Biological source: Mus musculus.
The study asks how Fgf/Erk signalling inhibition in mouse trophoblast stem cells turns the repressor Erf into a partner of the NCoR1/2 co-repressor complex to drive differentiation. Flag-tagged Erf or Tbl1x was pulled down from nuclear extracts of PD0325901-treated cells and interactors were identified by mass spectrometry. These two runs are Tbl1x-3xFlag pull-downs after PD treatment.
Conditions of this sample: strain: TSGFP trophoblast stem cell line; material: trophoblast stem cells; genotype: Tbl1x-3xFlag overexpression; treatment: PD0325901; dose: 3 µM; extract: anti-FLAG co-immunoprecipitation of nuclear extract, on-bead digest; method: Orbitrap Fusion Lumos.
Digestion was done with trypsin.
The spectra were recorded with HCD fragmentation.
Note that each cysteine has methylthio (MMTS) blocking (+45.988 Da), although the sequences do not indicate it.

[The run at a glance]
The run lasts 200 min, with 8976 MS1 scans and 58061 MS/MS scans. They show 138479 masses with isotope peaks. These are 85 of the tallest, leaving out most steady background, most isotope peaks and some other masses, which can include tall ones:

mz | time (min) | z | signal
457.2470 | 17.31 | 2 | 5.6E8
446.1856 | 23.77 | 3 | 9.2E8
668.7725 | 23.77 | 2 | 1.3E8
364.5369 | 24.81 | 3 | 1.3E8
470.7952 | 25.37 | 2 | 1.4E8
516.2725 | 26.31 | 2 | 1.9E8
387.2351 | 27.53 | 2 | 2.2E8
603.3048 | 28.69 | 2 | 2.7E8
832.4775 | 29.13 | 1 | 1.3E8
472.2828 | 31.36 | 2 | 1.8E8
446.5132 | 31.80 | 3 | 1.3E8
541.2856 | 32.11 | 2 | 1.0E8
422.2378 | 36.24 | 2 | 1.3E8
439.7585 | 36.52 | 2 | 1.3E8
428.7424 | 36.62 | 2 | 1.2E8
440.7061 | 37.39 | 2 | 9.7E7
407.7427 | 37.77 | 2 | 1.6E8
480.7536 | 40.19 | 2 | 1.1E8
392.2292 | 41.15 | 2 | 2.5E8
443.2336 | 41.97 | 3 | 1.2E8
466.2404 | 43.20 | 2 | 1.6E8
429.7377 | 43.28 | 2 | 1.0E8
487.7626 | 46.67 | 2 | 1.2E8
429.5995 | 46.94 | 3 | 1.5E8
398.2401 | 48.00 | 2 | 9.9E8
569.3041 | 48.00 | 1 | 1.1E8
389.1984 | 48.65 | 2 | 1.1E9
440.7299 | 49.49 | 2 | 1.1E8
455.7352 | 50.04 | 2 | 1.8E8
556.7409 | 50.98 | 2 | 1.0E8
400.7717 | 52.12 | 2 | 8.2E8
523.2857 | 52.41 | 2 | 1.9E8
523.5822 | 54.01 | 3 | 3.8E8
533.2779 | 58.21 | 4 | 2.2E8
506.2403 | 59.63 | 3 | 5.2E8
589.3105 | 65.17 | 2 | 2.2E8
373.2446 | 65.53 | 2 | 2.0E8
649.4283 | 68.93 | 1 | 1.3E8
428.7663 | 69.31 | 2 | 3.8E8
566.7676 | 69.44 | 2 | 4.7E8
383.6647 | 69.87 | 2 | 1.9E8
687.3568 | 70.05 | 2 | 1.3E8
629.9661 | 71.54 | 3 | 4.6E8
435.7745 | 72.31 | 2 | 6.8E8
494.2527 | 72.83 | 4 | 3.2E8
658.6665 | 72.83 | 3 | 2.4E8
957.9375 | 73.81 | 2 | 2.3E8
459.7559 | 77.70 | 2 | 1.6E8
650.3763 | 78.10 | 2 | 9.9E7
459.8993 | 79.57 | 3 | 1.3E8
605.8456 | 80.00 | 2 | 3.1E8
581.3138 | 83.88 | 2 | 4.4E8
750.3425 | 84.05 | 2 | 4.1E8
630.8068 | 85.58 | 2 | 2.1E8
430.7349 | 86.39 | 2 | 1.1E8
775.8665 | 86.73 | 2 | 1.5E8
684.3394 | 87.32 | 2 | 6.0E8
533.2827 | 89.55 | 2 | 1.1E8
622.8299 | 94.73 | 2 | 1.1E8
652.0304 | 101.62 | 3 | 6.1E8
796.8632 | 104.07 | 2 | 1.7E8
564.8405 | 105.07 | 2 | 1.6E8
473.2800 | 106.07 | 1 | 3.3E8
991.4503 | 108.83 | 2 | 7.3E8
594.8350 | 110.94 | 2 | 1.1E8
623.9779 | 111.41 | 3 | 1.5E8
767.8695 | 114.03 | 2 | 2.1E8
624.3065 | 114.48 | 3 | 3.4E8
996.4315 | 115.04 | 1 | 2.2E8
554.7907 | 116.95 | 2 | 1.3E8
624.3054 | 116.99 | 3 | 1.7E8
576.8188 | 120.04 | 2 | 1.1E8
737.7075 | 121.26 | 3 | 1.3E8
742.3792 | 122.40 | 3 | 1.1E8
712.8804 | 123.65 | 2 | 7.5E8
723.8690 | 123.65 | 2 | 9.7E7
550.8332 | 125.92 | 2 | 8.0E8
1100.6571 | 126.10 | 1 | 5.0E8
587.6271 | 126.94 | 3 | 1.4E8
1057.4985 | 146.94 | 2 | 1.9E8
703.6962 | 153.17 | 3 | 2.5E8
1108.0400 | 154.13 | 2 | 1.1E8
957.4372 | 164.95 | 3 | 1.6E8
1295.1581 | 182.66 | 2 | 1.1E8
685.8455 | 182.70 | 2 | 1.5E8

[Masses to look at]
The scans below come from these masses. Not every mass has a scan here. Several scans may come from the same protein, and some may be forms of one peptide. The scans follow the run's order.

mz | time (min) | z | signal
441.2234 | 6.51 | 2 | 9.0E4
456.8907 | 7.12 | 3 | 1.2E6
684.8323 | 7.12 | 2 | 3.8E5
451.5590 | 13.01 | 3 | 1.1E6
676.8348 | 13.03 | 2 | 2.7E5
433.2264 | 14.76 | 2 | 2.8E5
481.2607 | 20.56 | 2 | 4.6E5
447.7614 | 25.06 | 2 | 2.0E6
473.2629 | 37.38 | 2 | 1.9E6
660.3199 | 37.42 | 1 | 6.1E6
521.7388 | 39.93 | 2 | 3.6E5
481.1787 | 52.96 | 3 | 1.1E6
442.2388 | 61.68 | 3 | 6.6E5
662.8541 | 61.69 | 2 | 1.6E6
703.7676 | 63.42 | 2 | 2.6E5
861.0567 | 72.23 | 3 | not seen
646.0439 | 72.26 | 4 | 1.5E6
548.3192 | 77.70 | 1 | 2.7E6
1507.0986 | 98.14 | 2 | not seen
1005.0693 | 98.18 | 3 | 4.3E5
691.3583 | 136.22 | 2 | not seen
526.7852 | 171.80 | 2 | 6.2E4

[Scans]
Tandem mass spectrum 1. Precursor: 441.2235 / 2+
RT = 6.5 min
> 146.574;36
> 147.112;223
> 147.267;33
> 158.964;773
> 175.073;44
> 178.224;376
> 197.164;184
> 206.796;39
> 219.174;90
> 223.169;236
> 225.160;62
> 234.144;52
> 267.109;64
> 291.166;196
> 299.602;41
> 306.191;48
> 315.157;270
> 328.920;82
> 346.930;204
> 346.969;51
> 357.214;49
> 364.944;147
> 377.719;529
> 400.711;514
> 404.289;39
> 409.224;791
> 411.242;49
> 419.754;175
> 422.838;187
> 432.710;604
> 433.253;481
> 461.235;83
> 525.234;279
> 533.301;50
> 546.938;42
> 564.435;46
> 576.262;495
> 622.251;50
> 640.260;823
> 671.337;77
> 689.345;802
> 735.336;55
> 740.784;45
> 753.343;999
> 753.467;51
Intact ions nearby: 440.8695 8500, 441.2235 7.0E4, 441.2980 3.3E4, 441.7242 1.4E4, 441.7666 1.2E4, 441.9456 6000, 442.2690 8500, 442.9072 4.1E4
Fragment annotation:
| m/z | ion |
|---|---|
| 147.112 | y1 +K |
| 234.144 | y2 +S |
| 291.166 | y3 +G |
| 525.234 | y5 +SM(+15.99) |
| 640.260 | y6 +D |
| 753.343 | y7 +L |
| 357.214 | b3 +KLD |
| 735.336 | b7 |
| 461.235 | y5-CH4SO |
| 576.262 | y6-CH4SO |
| 622.251 | y6-H2O |
| 689.345 | y7-CH4SO |
| 225.160 | b2-NH3 |
| 671.337 | b7-CH4SO |
| 409.224 | precursor-CH4SO++ |
| 432.710 | precursor-NH3++ |
Top candidate: KLDSM(+15.99)GSK, probability 0.99
From: a variant or close relative of Protein polybromo-1 (Pbrm1, Q8BSQ9)

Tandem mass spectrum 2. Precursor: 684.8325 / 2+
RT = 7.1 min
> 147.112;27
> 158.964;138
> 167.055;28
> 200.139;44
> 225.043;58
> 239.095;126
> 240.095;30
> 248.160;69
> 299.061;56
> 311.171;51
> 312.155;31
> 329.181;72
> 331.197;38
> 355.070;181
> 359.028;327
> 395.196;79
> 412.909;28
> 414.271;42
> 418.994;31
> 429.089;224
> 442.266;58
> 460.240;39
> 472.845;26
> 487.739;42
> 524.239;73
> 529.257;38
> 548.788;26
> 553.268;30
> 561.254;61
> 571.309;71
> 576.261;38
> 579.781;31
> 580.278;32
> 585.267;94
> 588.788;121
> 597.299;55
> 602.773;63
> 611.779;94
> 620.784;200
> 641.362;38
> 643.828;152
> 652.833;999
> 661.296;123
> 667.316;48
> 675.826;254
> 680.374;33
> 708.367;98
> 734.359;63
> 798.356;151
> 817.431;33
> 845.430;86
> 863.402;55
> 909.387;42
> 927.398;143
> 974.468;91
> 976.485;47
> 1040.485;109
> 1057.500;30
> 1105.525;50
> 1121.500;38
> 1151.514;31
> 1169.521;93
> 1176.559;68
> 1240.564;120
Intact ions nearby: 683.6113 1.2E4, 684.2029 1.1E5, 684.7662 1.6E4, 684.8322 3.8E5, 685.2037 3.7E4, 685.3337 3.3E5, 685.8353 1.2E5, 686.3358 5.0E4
Fragment annotation:
| m/z | ion |
|---|---|
| 147.112 | y1 +K |
| 248.160 | y2 +T |
| 395.196 | y3 +M(+15.99) |
| 524.239 | y4 +E |
| 661.296 | y5 +H |
| 798.356 | y6 +H |
| 927.398 | y7 +E |
| 1040.485 | y8 +I |
| 1169.521 | y9 +E |
| 585.267 | y9++ |
| 1240.564 | y10 +A |
| 620.784 | y10++ |
| 200.139 | b2 +KA |
| 329.181 | b3 +E |
| 442.266 | b4 +I |
| 571.309 | b5 +E |
| 708.367 | b6 +H |
| 845.430 | b7 +H |
| 974.468 | b8 +E |
| 487.739 | b8++ |
| 1121.500 | b9 +M(+15.99) |
| 561.254 | b9++ |
| 611.779 | b10++ +T |
| 331.197 | y3-CH4SO |
| 460.240 | y4-CH4SO |
| 597.299 | y5-CH4SO |
| 734.359 | y6-CH4SO |
| 863.402 | y7-CH4SO |
| 909.387 | y7-H2O |
| 976.485 | y8-CH4SO |
| 1105.525 | y9-CH4SO |
| 1151.514 | y9-H2O |
| 553.268 | y9-CH4SO++ |
| 576.261 | y9-H2O++ |
| 1176.559 | y10-CH4SO |
| 588.788 | y10-CH4SO++ |
| 311.171 | b3-H2O |
| 312.155 | b3-NH3 |
| 1057.500 | b9-CH4SO |
| 602.773 | b10-H2O++ |
| 414.271 | a4 |
| 680.374 | a6 |
| 817.431 | a7 |
| 652.833 | precursor-CH4SO++ |
| 675.826 | precursor-H2O++ |
Top candidate: KAEIEHHEM(+15.99)TK, probability 0.99
From: Protein polybromo-1 (Pbrm1, Q8BSQ9)

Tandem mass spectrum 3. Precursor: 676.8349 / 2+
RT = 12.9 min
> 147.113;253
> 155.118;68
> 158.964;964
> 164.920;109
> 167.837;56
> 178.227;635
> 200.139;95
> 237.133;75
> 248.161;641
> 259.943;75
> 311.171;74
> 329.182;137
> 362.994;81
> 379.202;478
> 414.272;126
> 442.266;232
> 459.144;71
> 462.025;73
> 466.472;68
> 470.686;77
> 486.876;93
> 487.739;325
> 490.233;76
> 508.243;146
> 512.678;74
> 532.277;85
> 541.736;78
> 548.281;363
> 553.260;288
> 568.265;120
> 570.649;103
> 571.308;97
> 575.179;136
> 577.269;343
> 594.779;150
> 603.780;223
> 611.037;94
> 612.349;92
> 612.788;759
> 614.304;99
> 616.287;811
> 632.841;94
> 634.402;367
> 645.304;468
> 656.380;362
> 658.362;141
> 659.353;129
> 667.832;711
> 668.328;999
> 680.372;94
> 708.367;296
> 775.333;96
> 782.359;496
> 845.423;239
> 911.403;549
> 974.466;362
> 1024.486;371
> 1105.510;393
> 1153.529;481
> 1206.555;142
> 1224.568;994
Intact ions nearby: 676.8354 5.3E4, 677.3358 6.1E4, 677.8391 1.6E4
Relative to scan 2, the neutral mass is about 16.00 Da lighter. Shared peaks include that scan's b4, b5, b6, b7, b8, b8++, y1 and y2. Shifted by that mass, divided by the ion's charge: that scan's b9 to 1105.510, b9++ to 553.260, b10++ to 603.780, y3 to 379.202, y4 to 508.243.
Fragment annotation:
| m/z | ion |
|---|---|
| 147.113 | y1 +K |
| 248.161 | y2 +T |
| 379.202 | y3 +M |
| 508.243 | y4 +E |
| 645.304 | y5 +H |
| 782.359 | y6 +H |
| 911.403 | y7 +E |
| 1024.486 | y8 +I |
| 1153.529 | y9 +E |
| 577.269 | y9++ |
| 1224.568 | y10 +A |
| 612.788 | y10++ |
| 200.139 | b2 +KA |
| 329.182 | b3 +E |
| 442.266 | b4 +I |
| 571.308 | b5 +E |
| 708.367 | b6 +H |
| 845.423 | b7 +H |
| 974.466 | b8 +E |
| 487.739 | b8++ |
| 1105.510 | b9 +M |
| 553.260 | b9++ |
| 1206.555 | b10 +T |
| 603.780 | b10++ |
| 490.233 | y4-H2O |
| 568.265 | y9-H2O++ |
| 311.171 | b3-H2O |
| 594.779 | b10-H2O++ |
| 414.272 | a4 |
| 680.372 | a6 |
| 667.832 | precursor-H2O++ |
| 668.328 | precursor-NH3++ |
Top candidate: KAEIEHHEMTK, probability 0.99
From: Protein polybromo-1 (Pbrm1, Q8BSQ9)

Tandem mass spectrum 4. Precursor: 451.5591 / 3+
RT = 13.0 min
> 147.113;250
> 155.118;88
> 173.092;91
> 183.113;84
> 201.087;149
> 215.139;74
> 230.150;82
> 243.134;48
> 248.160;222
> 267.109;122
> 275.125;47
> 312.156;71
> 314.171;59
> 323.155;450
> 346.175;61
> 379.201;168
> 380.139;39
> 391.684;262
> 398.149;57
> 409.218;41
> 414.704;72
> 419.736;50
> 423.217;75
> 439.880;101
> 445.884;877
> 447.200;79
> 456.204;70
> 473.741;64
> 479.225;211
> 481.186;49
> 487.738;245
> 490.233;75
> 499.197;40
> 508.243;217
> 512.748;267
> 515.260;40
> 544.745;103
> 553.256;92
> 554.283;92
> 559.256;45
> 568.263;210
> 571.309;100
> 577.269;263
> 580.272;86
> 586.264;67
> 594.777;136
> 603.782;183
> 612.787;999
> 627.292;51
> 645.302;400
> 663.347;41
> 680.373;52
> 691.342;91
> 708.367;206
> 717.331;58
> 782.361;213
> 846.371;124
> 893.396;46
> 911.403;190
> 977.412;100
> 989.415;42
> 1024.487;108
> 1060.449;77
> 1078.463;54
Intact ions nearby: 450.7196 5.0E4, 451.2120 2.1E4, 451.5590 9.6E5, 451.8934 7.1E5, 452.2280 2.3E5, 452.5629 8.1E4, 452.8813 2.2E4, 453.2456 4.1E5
The same neutral mass as scan 3, at another charge and at about the same time. Recurring here: that scan's y3, y4, y5, y6, y7, y8, y9++ and y10++.
Fragment annotation:
| m/z | ion |
|---|---|
| 147.113 | y1 +K |
| 248.160 | y2 +T |
| 379.201 | y3 +M |
| 508.243 | y4 +E |
| 645.302 | y5 +H |
| 323.155 | y5++ |
| 782.361 | y6 +H |
| 391.684 | y6++ |
| 911.403 | y7 +E |
| 456.204 | y7++ |
| 1024.487 | y8 +I |
| 512.748 | y8++ |
| 577.269 | y9++ +E |
| 612.787 | y10++ +A |
| 571.309 | b5 |
| 708.367 | b6 +H |
| 423.217 | b7++ +H |
| 487.738 | b8++ +E |
| 553.256 | b9++ +M |
| 603.782 | b10++ +T |
| 230.150 | y2-H2O |
| 490.233 | y4-H2O |
| 627.292 | y5-H2O |
| 893.396 | y7-H2O |
| 447.200 | y7-H2O++ |
| 568.263 | y9-H2O++ |
| 183.113 | b2-NH3 |
| 312.156 | b3-NH3 |
| 554.283 | b5-NH3 |
| 691.342 | b6-NH3 |
| 346.175 | b6-NH3++ |
| 414.704 | b7-NH3++ |
| 479.225 | b8-NH3++ |
| 544.745 | b9-NH3++ |
| 594.777 | b10-H2O++ |
| 680.373 | a6 |
| 445.884 | precursor-NH3+++ |
| 173.092 | internal-AE-CO |
| 201.087 | internal-AE |
| 215.139 | internal-EI-CO |
| 243.134 | internal-EI |
| 267.109 | internal-EH |
| 275.125 | internal-HH |
| 314.171 | internal-AEI |
| 380.139 | internal-HEM-H2O |
| 398.149 | internal-HEM |
| 499.197 | internal-HEMT |
Top candidate: KAEIEHHEMTK, probability 0.99
From: Protein polybromo-1 (Pbrm1, Q8BSQ9)

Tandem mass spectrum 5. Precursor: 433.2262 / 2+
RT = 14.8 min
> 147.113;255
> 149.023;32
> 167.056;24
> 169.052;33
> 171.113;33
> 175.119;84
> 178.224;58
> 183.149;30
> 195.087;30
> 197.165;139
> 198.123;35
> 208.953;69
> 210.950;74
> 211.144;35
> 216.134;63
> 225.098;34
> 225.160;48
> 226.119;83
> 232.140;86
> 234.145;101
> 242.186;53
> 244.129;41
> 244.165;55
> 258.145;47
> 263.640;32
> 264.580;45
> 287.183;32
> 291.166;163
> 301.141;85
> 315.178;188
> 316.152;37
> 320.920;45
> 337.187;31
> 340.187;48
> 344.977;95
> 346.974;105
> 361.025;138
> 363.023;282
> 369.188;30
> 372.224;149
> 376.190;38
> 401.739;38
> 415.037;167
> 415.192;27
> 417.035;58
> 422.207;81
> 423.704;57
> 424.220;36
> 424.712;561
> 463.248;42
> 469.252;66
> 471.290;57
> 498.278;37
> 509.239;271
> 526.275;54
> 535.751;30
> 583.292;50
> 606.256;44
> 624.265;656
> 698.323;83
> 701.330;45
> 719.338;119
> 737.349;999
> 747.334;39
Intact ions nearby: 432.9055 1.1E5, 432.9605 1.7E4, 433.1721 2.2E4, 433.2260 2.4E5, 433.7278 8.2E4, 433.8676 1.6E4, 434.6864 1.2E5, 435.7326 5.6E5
Compared with scan 1, the neutral mass is about 15.99 Da lighter. The peaks in common include that scan's y1, y2 and y3. Shifted by that mass: that scan's b7 to 719.338, y5 to 509.239, y6 to 624.265, y7 to 737.349.
Fragment annotation:
| m/z | ion |
|---|---|
| 147.113 | y1 +K |
| 234.145 | y2 +S |
| 291.166 | y3 +G |
| 422.207 | y4 +M |
| 509.239 | y5 +S |
| 624.265 | y6 +D |
| 737.349 | y7 +L |
| 242.186 | b2 +KL |
| 719.338 | b7 |
| 216.134 | y2-H2O |
| 606.256 | y6-H2O |
| 225.160 | b2-NH3 |
| 340.187 | b3-NH3 |
| 701.330 | b7-H2O |
| 424.220 | precursor-H2O++ |
| 424.712 | precursor-NH3++ |
| 316.152 | internal-LDS |
Top candidate: KLDSMGSK, probability 0.99
From: a variant or close relative of Protein polybromo-1 (Pbrm1, Q8BSQ9)

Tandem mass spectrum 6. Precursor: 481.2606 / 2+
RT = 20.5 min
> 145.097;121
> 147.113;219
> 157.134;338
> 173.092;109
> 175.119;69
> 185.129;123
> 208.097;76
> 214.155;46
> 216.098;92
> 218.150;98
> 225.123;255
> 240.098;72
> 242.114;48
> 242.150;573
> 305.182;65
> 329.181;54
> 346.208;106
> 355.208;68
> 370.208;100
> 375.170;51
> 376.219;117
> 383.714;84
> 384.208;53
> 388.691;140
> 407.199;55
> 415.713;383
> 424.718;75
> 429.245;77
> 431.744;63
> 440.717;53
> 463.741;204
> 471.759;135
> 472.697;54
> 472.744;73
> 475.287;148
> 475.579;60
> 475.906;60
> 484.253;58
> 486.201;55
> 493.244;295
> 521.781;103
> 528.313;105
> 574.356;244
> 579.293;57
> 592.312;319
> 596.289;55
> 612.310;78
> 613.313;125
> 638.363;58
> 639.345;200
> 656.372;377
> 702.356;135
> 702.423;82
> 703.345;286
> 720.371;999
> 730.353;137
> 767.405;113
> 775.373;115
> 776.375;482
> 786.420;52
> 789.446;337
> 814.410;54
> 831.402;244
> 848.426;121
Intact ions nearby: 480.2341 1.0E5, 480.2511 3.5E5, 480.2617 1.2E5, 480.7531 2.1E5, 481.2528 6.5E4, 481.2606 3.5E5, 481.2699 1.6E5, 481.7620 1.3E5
Fragment annotation:
| m/z | ion |
|---|---|
| 147.113 | y1 +K |
| 218.150 | y2 +A |
| 346.208 | y3 +Q |
| 493.244 | y4 +M(+15.99) |
| 592.312 | y5 +V |
| 720.371 | y6 +Q |
| 848.426 | y7 +Q |
| 424.718 | y7++ |
| 242.150 | b2 +LQ |
| 370.208 | b3 +Q |
| 329.181 | y3-NH3 |
| 429.245 | y4-CH4SO |
| 528.313 | y5-CH4SO |
| 656.372 | y6-CH4SO |
| 703.345 | y6-NH3 |
| 831.402 | y7-NH3 |
| 225.123 | b2-NH3 |
| 214.155 | a2 |
| 472.744 | precursor-NH3++ |
| 375.170 | internal-QVM(+15.99) |
Top candidate: LQQVM(+15.99)QAK, probability 0.99
From: Protein polybromo-1 (Pbrm1, Q8BSQ9)
Probably co-isolated: ATSQVVAGTK [z=2] - b2 173.092, y3 305.182, y4 376.219, y5 475.287, y6 574.356, y8 789.446

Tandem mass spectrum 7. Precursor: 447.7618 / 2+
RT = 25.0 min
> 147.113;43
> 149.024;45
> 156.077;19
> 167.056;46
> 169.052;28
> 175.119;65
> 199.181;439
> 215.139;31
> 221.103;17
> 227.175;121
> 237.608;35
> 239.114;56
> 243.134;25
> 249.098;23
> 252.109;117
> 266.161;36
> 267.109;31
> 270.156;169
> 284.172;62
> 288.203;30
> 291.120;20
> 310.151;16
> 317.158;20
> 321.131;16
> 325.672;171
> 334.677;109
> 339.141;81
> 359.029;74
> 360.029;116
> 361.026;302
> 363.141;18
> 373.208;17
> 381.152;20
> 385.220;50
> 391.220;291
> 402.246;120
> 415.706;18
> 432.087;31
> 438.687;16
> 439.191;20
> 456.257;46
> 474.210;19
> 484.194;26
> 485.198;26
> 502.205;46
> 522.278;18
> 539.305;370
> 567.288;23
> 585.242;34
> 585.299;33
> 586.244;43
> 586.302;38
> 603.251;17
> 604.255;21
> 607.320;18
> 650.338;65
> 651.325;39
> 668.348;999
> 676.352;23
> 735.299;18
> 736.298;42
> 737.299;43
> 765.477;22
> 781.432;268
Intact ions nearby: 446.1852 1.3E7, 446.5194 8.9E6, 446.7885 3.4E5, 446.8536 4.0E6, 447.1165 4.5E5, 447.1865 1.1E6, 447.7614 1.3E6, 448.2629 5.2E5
Fragment annotation:
| m/z | ion |
|---|---|
| 175.119 | y1 +R |
| 288.203 | y2 +I |
| 402.246 | y3 +N |
| 539.305 | y4 +H |
| 270.156 | y4++ |
| 668.348 | y5 +E |
| 334.677 | y5++ |
| 781.432 | y6 +I |
| 391.220 | y6++ |
| 227.175 | b2 +II |
| 607.320 | b5 +EHN |
| 385.220 | y3-NH3 |
| 522.278 | y4-NH3 |
| 650.338 | y5-H2O |
| 651.325 | y5-NH3 |
| 325.672 | y5-H2O++ |
| 199.181 | a2 |
| 215.139 | internal-IE-CO |
| 239.114 | internal-EH-CO |
| 243.134 | internal-IE |
| 249.098 | internal-EH-H2O |
| 267.109 | internal-EH |
| 363.141 | internal-EHN-H2O |
| 381.152 | internal-EHN |
Top candidate: IIEHNIR, probability 0.99
From: Protein polybromo-1 (Pbrm1, Q8BSQ9)
Probably co-isolated: HNSYTCEATHK [z=3] - y1 147.113, b2 252.109, y2 284.172, b3 339.141, y4 456.257, b4 502.205, y5 585.299, b5 603.251

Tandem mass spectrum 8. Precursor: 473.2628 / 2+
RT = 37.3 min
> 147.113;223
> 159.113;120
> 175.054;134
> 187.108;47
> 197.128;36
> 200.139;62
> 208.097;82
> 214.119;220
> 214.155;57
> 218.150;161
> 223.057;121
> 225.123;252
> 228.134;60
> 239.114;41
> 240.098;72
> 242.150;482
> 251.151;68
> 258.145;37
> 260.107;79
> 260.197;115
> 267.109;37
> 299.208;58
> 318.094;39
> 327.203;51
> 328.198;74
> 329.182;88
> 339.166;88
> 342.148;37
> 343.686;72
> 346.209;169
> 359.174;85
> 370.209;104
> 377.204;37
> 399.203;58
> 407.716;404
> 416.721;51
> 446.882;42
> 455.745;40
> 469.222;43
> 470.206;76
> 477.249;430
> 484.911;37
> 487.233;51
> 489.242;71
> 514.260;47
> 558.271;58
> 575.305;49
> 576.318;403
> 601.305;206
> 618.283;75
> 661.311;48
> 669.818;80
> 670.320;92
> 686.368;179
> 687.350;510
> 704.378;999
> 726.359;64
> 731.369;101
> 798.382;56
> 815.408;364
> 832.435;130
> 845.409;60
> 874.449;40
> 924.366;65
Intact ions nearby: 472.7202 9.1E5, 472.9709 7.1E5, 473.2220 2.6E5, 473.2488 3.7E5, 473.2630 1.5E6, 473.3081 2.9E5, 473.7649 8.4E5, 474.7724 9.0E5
Relative to scan 6, this peptide measures about 16.00 Da lighter. The peaks in common include that scan's b2, b3, y1, y2 and y3. Shifted by that mass, divided by the ion's charge: scan 6's y4 to 477.249, y5 to 576.318, y6 to 704.378, y7 to 832.435, y7++ to 416.721.
Fragment annotation:
| m/z | ion |
|---|---|
| 147.113 | y1 +K |
| 218.150 | y2 +A |
| 346.209 | y3 +Q |
| 477.249 | y4 +M |
| 576.318 | y5 +V |
| 704.378 | y6 +Q |
| 832.435 | y7 +Q |
| 416.721 | y7++ |
| 242.150 | b2 +LQ |
| 370.209 | b3 +Q |
| 200.139 | y2-H2O |
| 328.198 | y3-H2O |
| 329.182 | y3-NH3 |
| 687.350 | y6-NH3 |
| 815.408 | y7-NH3 |
| 225.123 | b2-NH3 |
| 214.155 | a2 |
| 228.134 | internal-QV |
| 260.107 | internal-MQ |
| 359.174 | internal-QVM |
| 487.233 | internal-QQVM |
Top candidate: LQQVMQAK, probability 0.99
From: Protein polybromo-1 (Pbrm1, Q8BSQ9)

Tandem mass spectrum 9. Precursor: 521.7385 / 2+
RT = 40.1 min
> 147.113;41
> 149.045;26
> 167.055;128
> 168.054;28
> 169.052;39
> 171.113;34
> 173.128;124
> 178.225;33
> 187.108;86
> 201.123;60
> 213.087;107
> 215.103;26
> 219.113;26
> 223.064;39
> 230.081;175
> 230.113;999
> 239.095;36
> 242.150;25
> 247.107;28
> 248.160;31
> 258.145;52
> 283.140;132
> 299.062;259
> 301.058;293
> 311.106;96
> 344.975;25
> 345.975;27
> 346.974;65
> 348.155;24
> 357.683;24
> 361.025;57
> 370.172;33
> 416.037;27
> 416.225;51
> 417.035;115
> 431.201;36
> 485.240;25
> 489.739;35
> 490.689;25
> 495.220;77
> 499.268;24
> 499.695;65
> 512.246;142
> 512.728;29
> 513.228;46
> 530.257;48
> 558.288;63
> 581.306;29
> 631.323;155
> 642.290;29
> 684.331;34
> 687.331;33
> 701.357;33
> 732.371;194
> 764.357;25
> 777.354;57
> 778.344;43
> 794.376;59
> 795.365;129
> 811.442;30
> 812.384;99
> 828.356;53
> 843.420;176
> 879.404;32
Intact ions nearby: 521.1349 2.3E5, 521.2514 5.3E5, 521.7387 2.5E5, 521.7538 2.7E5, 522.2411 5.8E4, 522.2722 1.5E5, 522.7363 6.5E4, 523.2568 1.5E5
Fragment annotation:
| m/z | ion |
|---|---|
| 147.113 | y1 +K |
| 631.323 | y5 |
| 732.371 | y6 +T |
| 879.404 | y7 +M(+15.99) |
| 311.106 | b2 +YM(+15.99) |
| 258.145 | y2-NH3 |
| 357.683 | y6-H2O++ |
| 431.201 | y7-H2O++ |
| 247.107 | b2-CH4SO |
| 348.155 | b3-CH4SO |
| 489.739 | precursor-CH4SO++ |
| 512.728 | precursor-H2O++ |
| 513.228 | precursor-NH3++ |
Top candidate: YM(+15.99)TPMQQK, probability 0.90
From: Protein polybromo-1 (Pbrm1, Q8BSQ9)

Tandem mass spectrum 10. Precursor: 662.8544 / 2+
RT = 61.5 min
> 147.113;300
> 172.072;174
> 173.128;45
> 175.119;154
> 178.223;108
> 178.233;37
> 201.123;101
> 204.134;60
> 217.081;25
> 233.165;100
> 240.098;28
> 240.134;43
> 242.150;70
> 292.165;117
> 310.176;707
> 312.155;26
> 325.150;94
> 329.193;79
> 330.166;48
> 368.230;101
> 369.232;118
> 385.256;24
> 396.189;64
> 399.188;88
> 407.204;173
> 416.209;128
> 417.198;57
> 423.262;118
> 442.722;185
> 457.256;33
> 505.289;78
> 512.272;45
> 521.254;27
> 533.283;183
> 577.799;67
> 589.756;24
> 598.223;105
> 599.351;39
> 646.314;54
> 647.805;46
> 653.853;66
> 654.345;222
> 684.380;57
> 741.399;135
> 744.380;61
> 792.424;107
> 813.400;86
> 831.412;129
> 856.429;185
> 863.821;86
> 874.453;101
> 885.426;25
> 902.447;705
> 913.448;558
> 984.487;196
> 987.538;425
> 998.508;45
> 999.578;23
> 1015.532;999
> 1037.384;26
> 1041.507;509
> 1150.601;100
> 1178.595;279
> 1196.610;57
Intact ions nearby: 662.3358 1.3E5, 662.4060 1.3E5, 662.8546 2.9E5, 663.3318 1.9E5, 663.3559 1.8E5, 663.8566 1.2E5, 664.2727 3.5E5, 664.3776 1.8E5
Fragment annotation:
| m/z | ion |
|---|---|
| 147.113 | y1 +K |
| 310.176 | y2 +Y |
| 423.262 | y3 +I |
| 792.424 | y7 |
| 533.283 | b4 |
| 744.380 | b6 +PN |
| 831.412 | b7 +S |
| 416.209 | b7++ |
| 902.447 | b8 +A |
| 1015.532 | b9 +I |
| 1178.595 | b10 +Y |
| 292.165 | y2-H2O |
| 813.400 | b7-H2O |
| 407.204 | b7-H2O++ |
| 885.426 | b8-NH3 |
| 442.722 | b8-H2O++ |
| 998.508 | b9-NH3 |
| 505.289 | a4 |
| 874.453 | a8 |
| 987.538 | a9 |
| 1150.601 | a10 |
| 653.853 | precursor-H2O++ |
| 654.345 | precursor-NH3++ |
Top candidate: RYNVPNSAIYK, probability 0.99
From: Protein polybromo-1 (Pbrm1, Q8BSQ9)
Probably co-isolated: GGGLGQGVQGDAGPR [z=2] - b3 172.072, y1 175.119, y3 329.193, y9 856.429, y10 984.487, y11 1041.507

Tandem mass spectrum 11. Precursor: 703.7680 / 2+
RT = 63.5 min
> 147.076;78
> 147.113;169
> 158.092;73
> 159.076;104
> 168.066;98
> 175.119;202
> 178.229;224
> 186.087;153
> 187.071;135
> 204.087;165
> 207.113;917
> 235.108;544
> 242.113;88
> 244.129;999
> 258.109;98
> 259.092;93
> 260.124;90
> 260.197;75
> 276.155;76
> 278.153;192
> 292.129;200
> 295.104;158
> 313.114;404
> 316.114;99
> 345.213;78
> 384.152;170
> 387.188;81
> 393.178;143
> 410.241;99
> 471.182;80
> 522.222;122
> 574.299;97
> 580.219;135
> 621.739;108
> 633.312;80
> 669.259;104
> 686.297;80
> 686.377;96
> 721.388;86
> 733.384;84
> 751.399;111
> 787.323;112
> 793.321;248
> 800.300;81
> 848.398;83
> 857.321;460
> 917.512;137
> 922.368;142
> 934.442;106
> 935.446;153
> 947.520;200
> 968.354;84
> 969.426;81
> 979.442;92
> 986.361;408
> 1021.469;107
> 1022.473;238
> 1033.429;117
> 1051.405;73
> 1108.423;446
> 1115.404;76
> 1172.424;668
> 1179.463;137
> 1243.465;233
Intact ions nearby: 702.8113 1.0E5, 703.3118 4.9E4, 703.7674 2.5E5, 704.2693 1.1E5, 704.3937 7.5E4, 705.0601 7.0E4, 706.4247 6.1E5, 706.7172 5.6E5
Fragment annotation:
| m/z | ion |
|---|---|
| 147.113 | y1 +K |
| 278.153 | y2 +M |
| 393.178 | y3 +D |
| 522.222 | y4 +E |
| 669.259 | y5 +M(+15.99) |
| 800.300 | y6 +M |
| 857.321 | y7 +G |
| 986.361 | y8 +E |
| 1115.404 | y9 +E |
| 1172.424 | y10 +G |
| 1243.465 | y11 +A |
| 235.108 | b2 +YA |
| 292.129 | b3 +G |
| 793.321 | y7-CH4SO |
| 922.368 | y8-CH4SO |
| 968.354 | y8-H2O |
| 1051.405 | y9-CH4SO |
| 1108.423 | y10-CH4SO |
| 1179.463 | y11-CH4SO |
| 207.113 | a2 |
| 258.109 | internal-AGE |
| 316.114 | internal-GEE |
Top candidate: YAGEEGMM(+15.99)EDMK, probability 0.95
From: Protein polybromo-1 (Pbrm1, Q8BSQ9)

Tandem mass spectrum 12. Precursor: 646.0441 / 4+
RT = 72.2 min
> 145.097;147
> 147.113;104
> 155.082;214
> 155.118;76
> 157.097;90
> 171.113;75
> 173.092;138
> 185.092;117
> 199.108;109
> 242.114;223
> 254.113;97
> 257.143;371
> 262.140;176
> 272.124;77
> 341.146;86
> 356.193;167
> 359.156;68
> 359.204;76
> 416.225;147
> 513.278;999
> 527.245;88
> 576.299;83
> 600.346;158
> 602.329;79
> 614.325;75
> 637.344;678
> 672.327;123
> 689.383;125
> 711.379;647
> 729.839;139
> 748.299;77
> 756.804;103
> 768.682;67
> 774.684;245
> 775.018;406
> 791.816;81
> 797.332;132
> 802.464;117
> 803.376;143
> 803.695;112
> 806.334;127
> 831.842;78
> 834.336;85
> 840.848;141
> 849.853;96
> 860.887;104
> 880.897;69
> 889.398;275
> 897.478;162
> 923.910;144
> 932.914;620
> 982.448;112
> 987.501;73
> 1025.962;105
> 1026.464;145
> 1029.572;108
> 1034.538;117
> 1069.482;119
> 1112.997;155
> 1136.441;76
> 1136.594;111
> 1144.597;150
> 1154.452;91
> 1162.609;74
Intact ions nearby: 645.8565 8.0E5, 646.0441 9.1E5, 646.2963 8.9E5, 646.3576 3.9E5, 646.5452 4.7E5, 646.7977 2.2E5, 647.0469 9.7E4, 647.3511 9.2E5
Fragment annotation:
| m/z | ion |
|---|---|
| 359.204 | y3 +PSR |
| 416.225 | y4 +G |
| 513.278 | y5 +P |
| 257.143 | y5++ |
| 614.325 | y6 +T |
| 711.379 | y7 +P |
| 356.193 | y7++ |
| 897.478 | y9 +SV |
| 1034.538 | y10 +H |
| 672.327 | y13++ +DGH |
| 729.839 | y14++ +D |
| 803.376 | y15++ +F |
| 860.887 | y16++ +D |
| 889.398 | y17++ +G |
| 932.914 | y18++ +S |
| 982.448 | y19++ +V |
| 1025.962 | y20++ +S |
| 1069.482 | y21++ +S |
| 1112.997 | y22++ +S |
| 774.684 | y23+++ +P |
| 803.695 | y24+++ +S |
| 173.092 | b2 +AT |
| 923.910 | y18-H2O++ |
| 155.082 | b2-H2O |
| 242.114 | b3-H2O |
| 145.097 | a2 |
| 157.097 | internal-SP-CO |
| 171.113 | internal-PT-CO |
| 185.092 | internal-SP |
| 199.108 | internal-PT |
| 254.113 | internal-SPS-H2O |
| 272.124 | internal-SPS |
| 359.156 | internal-SPSS |
| 775.018 | y23+++ iso1 |
| 1026.464 | y20++ iso1 |
Top candidate: ATSPSSSVSGDFDDGHHSVPTPGPSR, probability 0.99
From: Protein polybromo-1 (Pbrm1, Q8BSQ9)

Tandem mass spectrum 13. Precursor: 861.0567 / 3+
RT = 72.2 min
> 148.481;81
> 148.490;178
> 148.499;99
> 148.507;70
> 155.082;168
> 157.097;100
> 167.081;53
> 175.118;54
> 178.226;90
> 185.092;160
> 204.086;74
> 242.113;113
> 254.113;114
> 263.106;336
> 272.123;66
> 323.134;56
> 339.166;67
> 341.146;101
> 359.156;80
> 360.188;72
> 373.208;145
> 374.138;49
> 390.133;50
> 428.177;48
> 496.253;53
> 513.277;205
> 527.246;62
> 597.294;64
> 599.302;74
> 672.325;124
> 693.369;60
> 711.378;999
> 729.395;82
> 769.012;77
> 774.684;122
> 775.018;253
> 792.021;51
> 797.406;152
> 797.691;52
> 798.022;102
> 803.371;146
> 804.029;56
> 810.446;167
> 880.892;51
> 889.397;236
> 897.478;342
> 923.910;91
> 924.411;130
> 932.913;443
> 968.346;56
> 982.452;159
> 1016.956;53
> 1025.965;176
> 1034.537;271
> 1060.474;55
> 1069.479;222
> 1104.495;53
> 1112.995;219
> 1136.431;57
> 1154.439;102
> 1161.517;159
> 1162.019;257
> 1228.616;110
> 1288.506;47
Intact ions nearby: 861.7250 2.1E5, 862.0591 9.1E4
Same neutral mass as scan 12, in a different charge state and at about the same time. Recurring here: scan 12's y15++, y17++, y18++, y19++, y20++, y21++, y22++ and y23+++.
Fragment annotation:
| m/z | ion |
|---|---|
| 175.118 | y1 +R |
| 513.277 | y5 |
| 711.378 | y7 +PT |
| 810.446 | y8 +V |
| 897.478 | y9 +S |
| 1034.537 | y10 +H |
| 1228.616 | y12 +GH |
| 672.325 | y13++ +D |
| 803.371 | y15++ +FD |
| 889.397 | y17++ +GD |
| 932.913 | y18++ +S |
| 982.452 | y19++ +V |
| 1025.965 | y20++ +S |
| 1069.479 | y21++ +S |
| 1112.995 | y22++ +S |
| 1161.517 | y23++ +P |
| 774.684 | y23+++ |
| 496.253 | y5-NH3 |
| 597.294 | y6-NH3 |
| 693.369 | y7-H2O |
| 923.910 | y18-H2O++ |
| 1016.956 | y20-H2O++ |
| 1060.474 | y21-H2O++ |
| 155.082 | b2-H2O |
| 242.113 | b3-H2O |
| 339.166 | b4-H2O |
| 157.097 | internal-SP-CO |
| 167.081 | internal-SP-H2O |
| 185.092 | internal-SP |
| 254.113 | internal-SPS-H2O |
| 272.123 | internal-SPS |
| 359.156 | internal-SPSS |
| 775.018 | y23+++ iso1 |
| 924.411 | y18-H2O++ iso1 |
| 1162.019 | y23++ iso1 |
Top candidate: ATSPSSSVSGDFDDGHHSVPTPGPSR, probability 0.99
From: Protein polybromo-1 (Pbrm1, Q8BSQ9)

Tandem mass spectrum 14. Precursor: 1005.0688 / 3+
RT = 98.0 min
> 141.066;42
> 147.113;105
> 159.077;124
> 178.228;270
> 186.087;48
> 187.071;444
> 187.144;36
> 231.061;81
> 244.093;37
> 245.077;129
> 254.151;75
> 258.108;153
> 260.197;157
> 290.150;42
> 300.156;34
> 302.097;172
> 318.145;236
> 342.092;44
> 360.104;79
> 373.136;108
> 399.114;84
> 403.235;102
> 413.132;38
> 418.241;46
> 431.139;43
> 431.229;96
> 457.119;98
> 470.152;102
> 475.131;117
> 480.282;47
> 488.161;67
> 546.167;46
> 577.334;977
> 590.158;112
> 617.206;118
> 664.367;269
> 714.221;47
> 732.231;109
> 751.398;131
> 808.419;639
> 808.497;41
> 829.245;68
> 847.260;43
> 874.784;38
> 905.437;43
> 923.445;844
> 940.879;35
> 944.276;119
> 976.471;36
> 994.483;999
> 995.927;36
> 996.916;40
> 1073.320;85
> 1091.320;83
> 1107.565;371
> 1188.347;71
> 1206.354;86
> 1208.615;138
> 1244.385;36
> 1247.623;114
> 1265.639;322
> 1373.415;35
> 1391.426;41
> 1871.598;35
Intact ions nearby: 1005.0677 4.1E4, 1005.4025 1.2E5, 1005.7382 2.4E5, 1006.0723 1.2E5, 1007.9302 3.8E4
Fragment annotation:
| m/z | ion |
|---|---|
| 147.113 | y1 +K |
| 260.197 | y2 +L |
| 480.282 | y4 +GY |
| 577.334 | y5 +P |
| 664.367 | y6 +S |
| 751.398 | y7 +S |
| 808.419 | y8 +G |
| 923.445 | y9 +D |
| 994.483 | y10 +A |
| 1107.565 | y11 +L |
| 1208.615 | y12 +T |
| 1265.639 | y13 +G |
| 187.071 | b2 +GE |
| 258.108 | b3 +A |
| 373.136 | b4 +D |
| 488.161 | b5 +D |
| 617.206 | b6 +E |
| 732.231 | b7 +D |
| 847.260 | b8 +D |
| 1091.320 | b10 +DE |
| 1206.354 | b11 +D |
| 1391.426 | b13 +GQ |
| 905.437 | y9-H2O |
| 976.471 | y10-H2O |
| 1247.623 | y13-H2O |
| 470.152 | b5-H2O |
| 714.221 | b7-H2O |
| 829.245 | b8-H2O |
| 944.276 | b9-H2O |
| 1073.320 | b10-H2O |
| 1188.347 | b11-H2O |
| 1373.415 | b13-H2O |
| 159.077 | a2 |
| 186.087 | internal-GQ |
| 231.061 | internal-DD |
| 244.093 | internal-QD |
| 245.077 | internal-DE |
| 300.156 | internal-LAD |
| 302.097 | internal-ADD |
| 318.145 | internal-PGY |
| 342.092 | internal-DDE-H2O |
| 360.104 | internal-DDE |
| 431.139 | internal-EADD |
| 431.229 | internal-PGYL |
| 475.131 | internal-DDED |
Top candidate: GEADDEDDDEDGQDNQGTLADGSSPGYLK, probability 0.99
From: Protein polybromo-1 (Pbrm1, Q8BSQ9)

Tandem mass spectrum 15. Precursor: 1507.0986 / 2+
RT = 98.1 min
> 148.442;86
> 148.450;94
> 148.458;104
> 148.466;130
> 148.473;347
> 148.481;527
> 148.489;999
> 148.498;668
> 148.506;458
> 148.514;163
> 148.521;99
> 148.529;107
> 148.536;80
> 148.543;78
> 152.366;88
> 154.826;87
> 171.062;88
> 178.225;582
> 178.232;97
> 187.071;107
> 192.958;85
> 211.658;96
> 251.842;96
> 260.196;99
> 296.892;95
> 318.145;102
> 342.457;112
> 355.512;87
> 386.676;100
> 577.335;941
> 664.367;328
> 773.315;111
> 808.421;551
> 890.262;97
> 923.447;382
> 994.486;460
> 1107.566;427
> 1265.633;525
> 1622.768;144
The same neutral mass as scan 14, at another charge and at about the same time. Shared peaks include scan 14's y2, y5, y6, y8, y9, y10, y11 and y13.
Fragment annotation:
| m/z | ion |
|---|---|
| 260.196 | y2 +LK |
| 577.335 | y5 +PGY |
| 664.367 | y6 +S |
| 808.421 | y8 +GS |
| 923.447 | y9 +D |
| 994.486 | y10 +A |
| 1107.566 | y11 +L |
| 1265.633 | y13 +GT |
| 1622.768 | y16 +DNQ |
| 187.071 | b2 +GE |
| 318.145 | internal-PGY |
Top candidate: GEADDEDDDEDGQDNQGTLADGSSPGYLK, probability 0.90
From: Protein polybromo-1 (Pbrm1, Q8BSQ9)

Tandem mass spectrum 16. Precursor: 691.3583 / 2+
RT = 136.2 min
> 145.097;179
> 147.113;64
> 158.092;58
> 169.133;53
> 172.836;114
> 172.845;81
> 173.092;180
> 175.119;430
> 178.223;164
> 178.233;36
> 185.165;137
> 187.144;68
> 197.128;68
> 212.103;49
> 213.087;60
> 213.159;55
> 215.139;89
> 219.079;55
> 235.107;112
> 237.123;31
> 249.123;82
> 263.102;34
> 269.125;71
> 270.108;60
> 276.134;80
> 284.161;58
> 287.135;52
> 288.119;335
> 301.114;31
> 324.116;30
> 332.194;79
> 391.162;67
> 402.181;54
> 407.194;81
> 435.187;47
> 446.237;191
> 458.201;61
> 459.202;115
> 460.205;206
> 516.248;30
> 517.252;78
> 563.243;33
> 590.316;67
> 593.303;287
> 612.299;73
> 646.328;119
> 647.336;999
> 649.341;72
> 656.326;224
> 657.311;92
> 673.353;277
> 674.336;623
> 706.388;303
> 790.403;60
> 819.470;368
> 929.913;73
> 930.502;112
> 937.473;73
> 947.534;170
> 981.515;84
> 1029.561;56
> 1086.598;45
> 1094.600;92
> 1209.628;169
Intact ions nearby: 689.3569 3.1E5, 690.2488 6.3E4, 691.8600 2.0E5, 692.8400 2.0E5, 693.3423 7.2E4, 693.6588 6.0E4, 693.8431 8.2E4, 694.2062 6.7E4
Fragment annotation:
| m/z | ion |
|---|---|
| 147.113 | y1 +K |
| 332.194 | y3 +NA |
| 446.237 | y4 +N |
| 593.303 | y5 +F |
| 706.388 | y6 +L |
| 819.470 | y7 +L |
| 947.534 | y8 +Q |
| 1094.600 | y9 +F |
| 1209.628 | y10 +D |
| 173.092 | b2 +TA |
| 288.119 | b3 +D |
| 435.187 | b4 +F |
| 563.243 | b5 +Q |
| 930.502 | y8-NH3 |
| 270.108 | b3-H2O |
| 145.097 | a2 |
| 407.194 | a4 |
| 391.162 | internal-DFQ |
Top candidate: TADFQLLFNNAK, probability 0.99
From: Protein polybromo-1 (Pbrm1, Q8BSQ9)

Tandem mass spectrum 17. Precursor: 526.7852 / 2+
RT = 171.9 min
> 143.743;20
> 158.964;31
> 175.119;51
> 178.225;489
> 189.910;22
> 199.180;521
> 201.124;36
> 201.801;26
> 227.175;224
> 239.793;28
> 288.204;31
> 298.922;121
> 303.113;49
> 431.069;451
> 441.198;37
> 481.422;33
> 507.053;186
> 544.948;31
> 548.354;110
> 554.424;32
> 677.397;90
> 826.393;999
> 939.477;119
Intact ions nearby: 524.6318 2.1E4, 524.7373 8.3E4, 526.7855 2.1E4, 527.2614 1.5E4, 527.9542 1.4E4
Fragment annotation:
| m/z | ion |
|---|---|
| 175.119 | y1 +R |
| 288.204 | y2 +I |
| 548.354 | y4 +LF |
| 677.397 | y5 +E |
| 826.393 | y6 +C |
| 939.477 | y7 +L |
| 227.175 | b2 +LL |
| 199.180 | a2 |
Top candidate: LLCELFIR, probability 0.99
From: Protein polybromo-1 (Pbrm1, Q8BSQ9)

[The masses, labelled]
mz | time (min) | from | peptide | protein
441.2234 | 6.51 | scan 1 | KLDSM(+15.99)GSK | a variant or close relative of Pbrm1
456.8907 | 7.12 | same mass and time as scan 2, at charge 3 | KAEIEHHEM(+15.99)TK | Pbrm1
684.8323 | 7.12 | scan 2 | KAEIEHHEM(+15.99)TK | Pbrm1
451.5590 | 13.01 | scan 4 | KAEIEHHEMTK | Pbrm1
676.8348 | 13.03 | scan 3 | KAEIEHHEMTK | Pbrm1
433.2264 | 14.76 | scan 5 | KLDSMGSK | a variant or close relative of Pbrm1
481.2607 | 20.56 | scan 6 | LQQVM(+15.99)QAK | Pbrm1
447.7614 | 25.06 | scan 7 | IIEHNIR | Pbrm1
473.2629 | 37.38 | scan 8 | LQQVMQAK | Pbrm1
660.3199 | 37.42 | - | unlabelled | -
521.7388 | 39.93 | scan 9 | YM(+15.99)TPMQQK | Pbrm1
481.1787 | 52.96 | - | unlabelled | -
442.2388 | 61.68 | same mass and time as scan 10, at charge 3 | RYNVPNSAIYK | Pbrm1
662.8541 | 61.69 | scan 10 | RYNVPNSAIYK | Pbrm1
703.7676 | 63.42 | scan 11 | YAGEEGMM(+15.99)EDMK | Pbrm1
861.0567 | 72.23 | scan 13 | ATSPSSSVSGDFDDGHHSVPTPGPSR | Pbrm1
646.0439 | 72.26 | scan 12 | ATSPSSSVSGDFDDGHHSVPTPGPSR | Pbrm1
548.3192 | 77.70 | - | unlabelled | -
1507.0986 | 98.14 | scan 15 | GEADDEDDDEDGQDNQGTLADGSSPGYLK | Pbrm1
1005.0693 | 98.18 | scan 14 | GEADDEDDDEDGQDNQGTLADGSSPGYLK | Pbrm1
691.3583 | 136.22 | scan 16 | TADFQLLFNNAK | Pbrm1
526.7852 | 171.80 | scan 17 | LLCELFIR | Pbrm1

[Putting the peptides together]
- Scans 1, 2, 3, 4, 5, 6, 7, 8, 9, 10, 11, 12, 13, 14, 15, 16 and 17: 11 peptides of Protein polybromo-1 (Pbrm1, Q8BSQ9) or of its close relatives.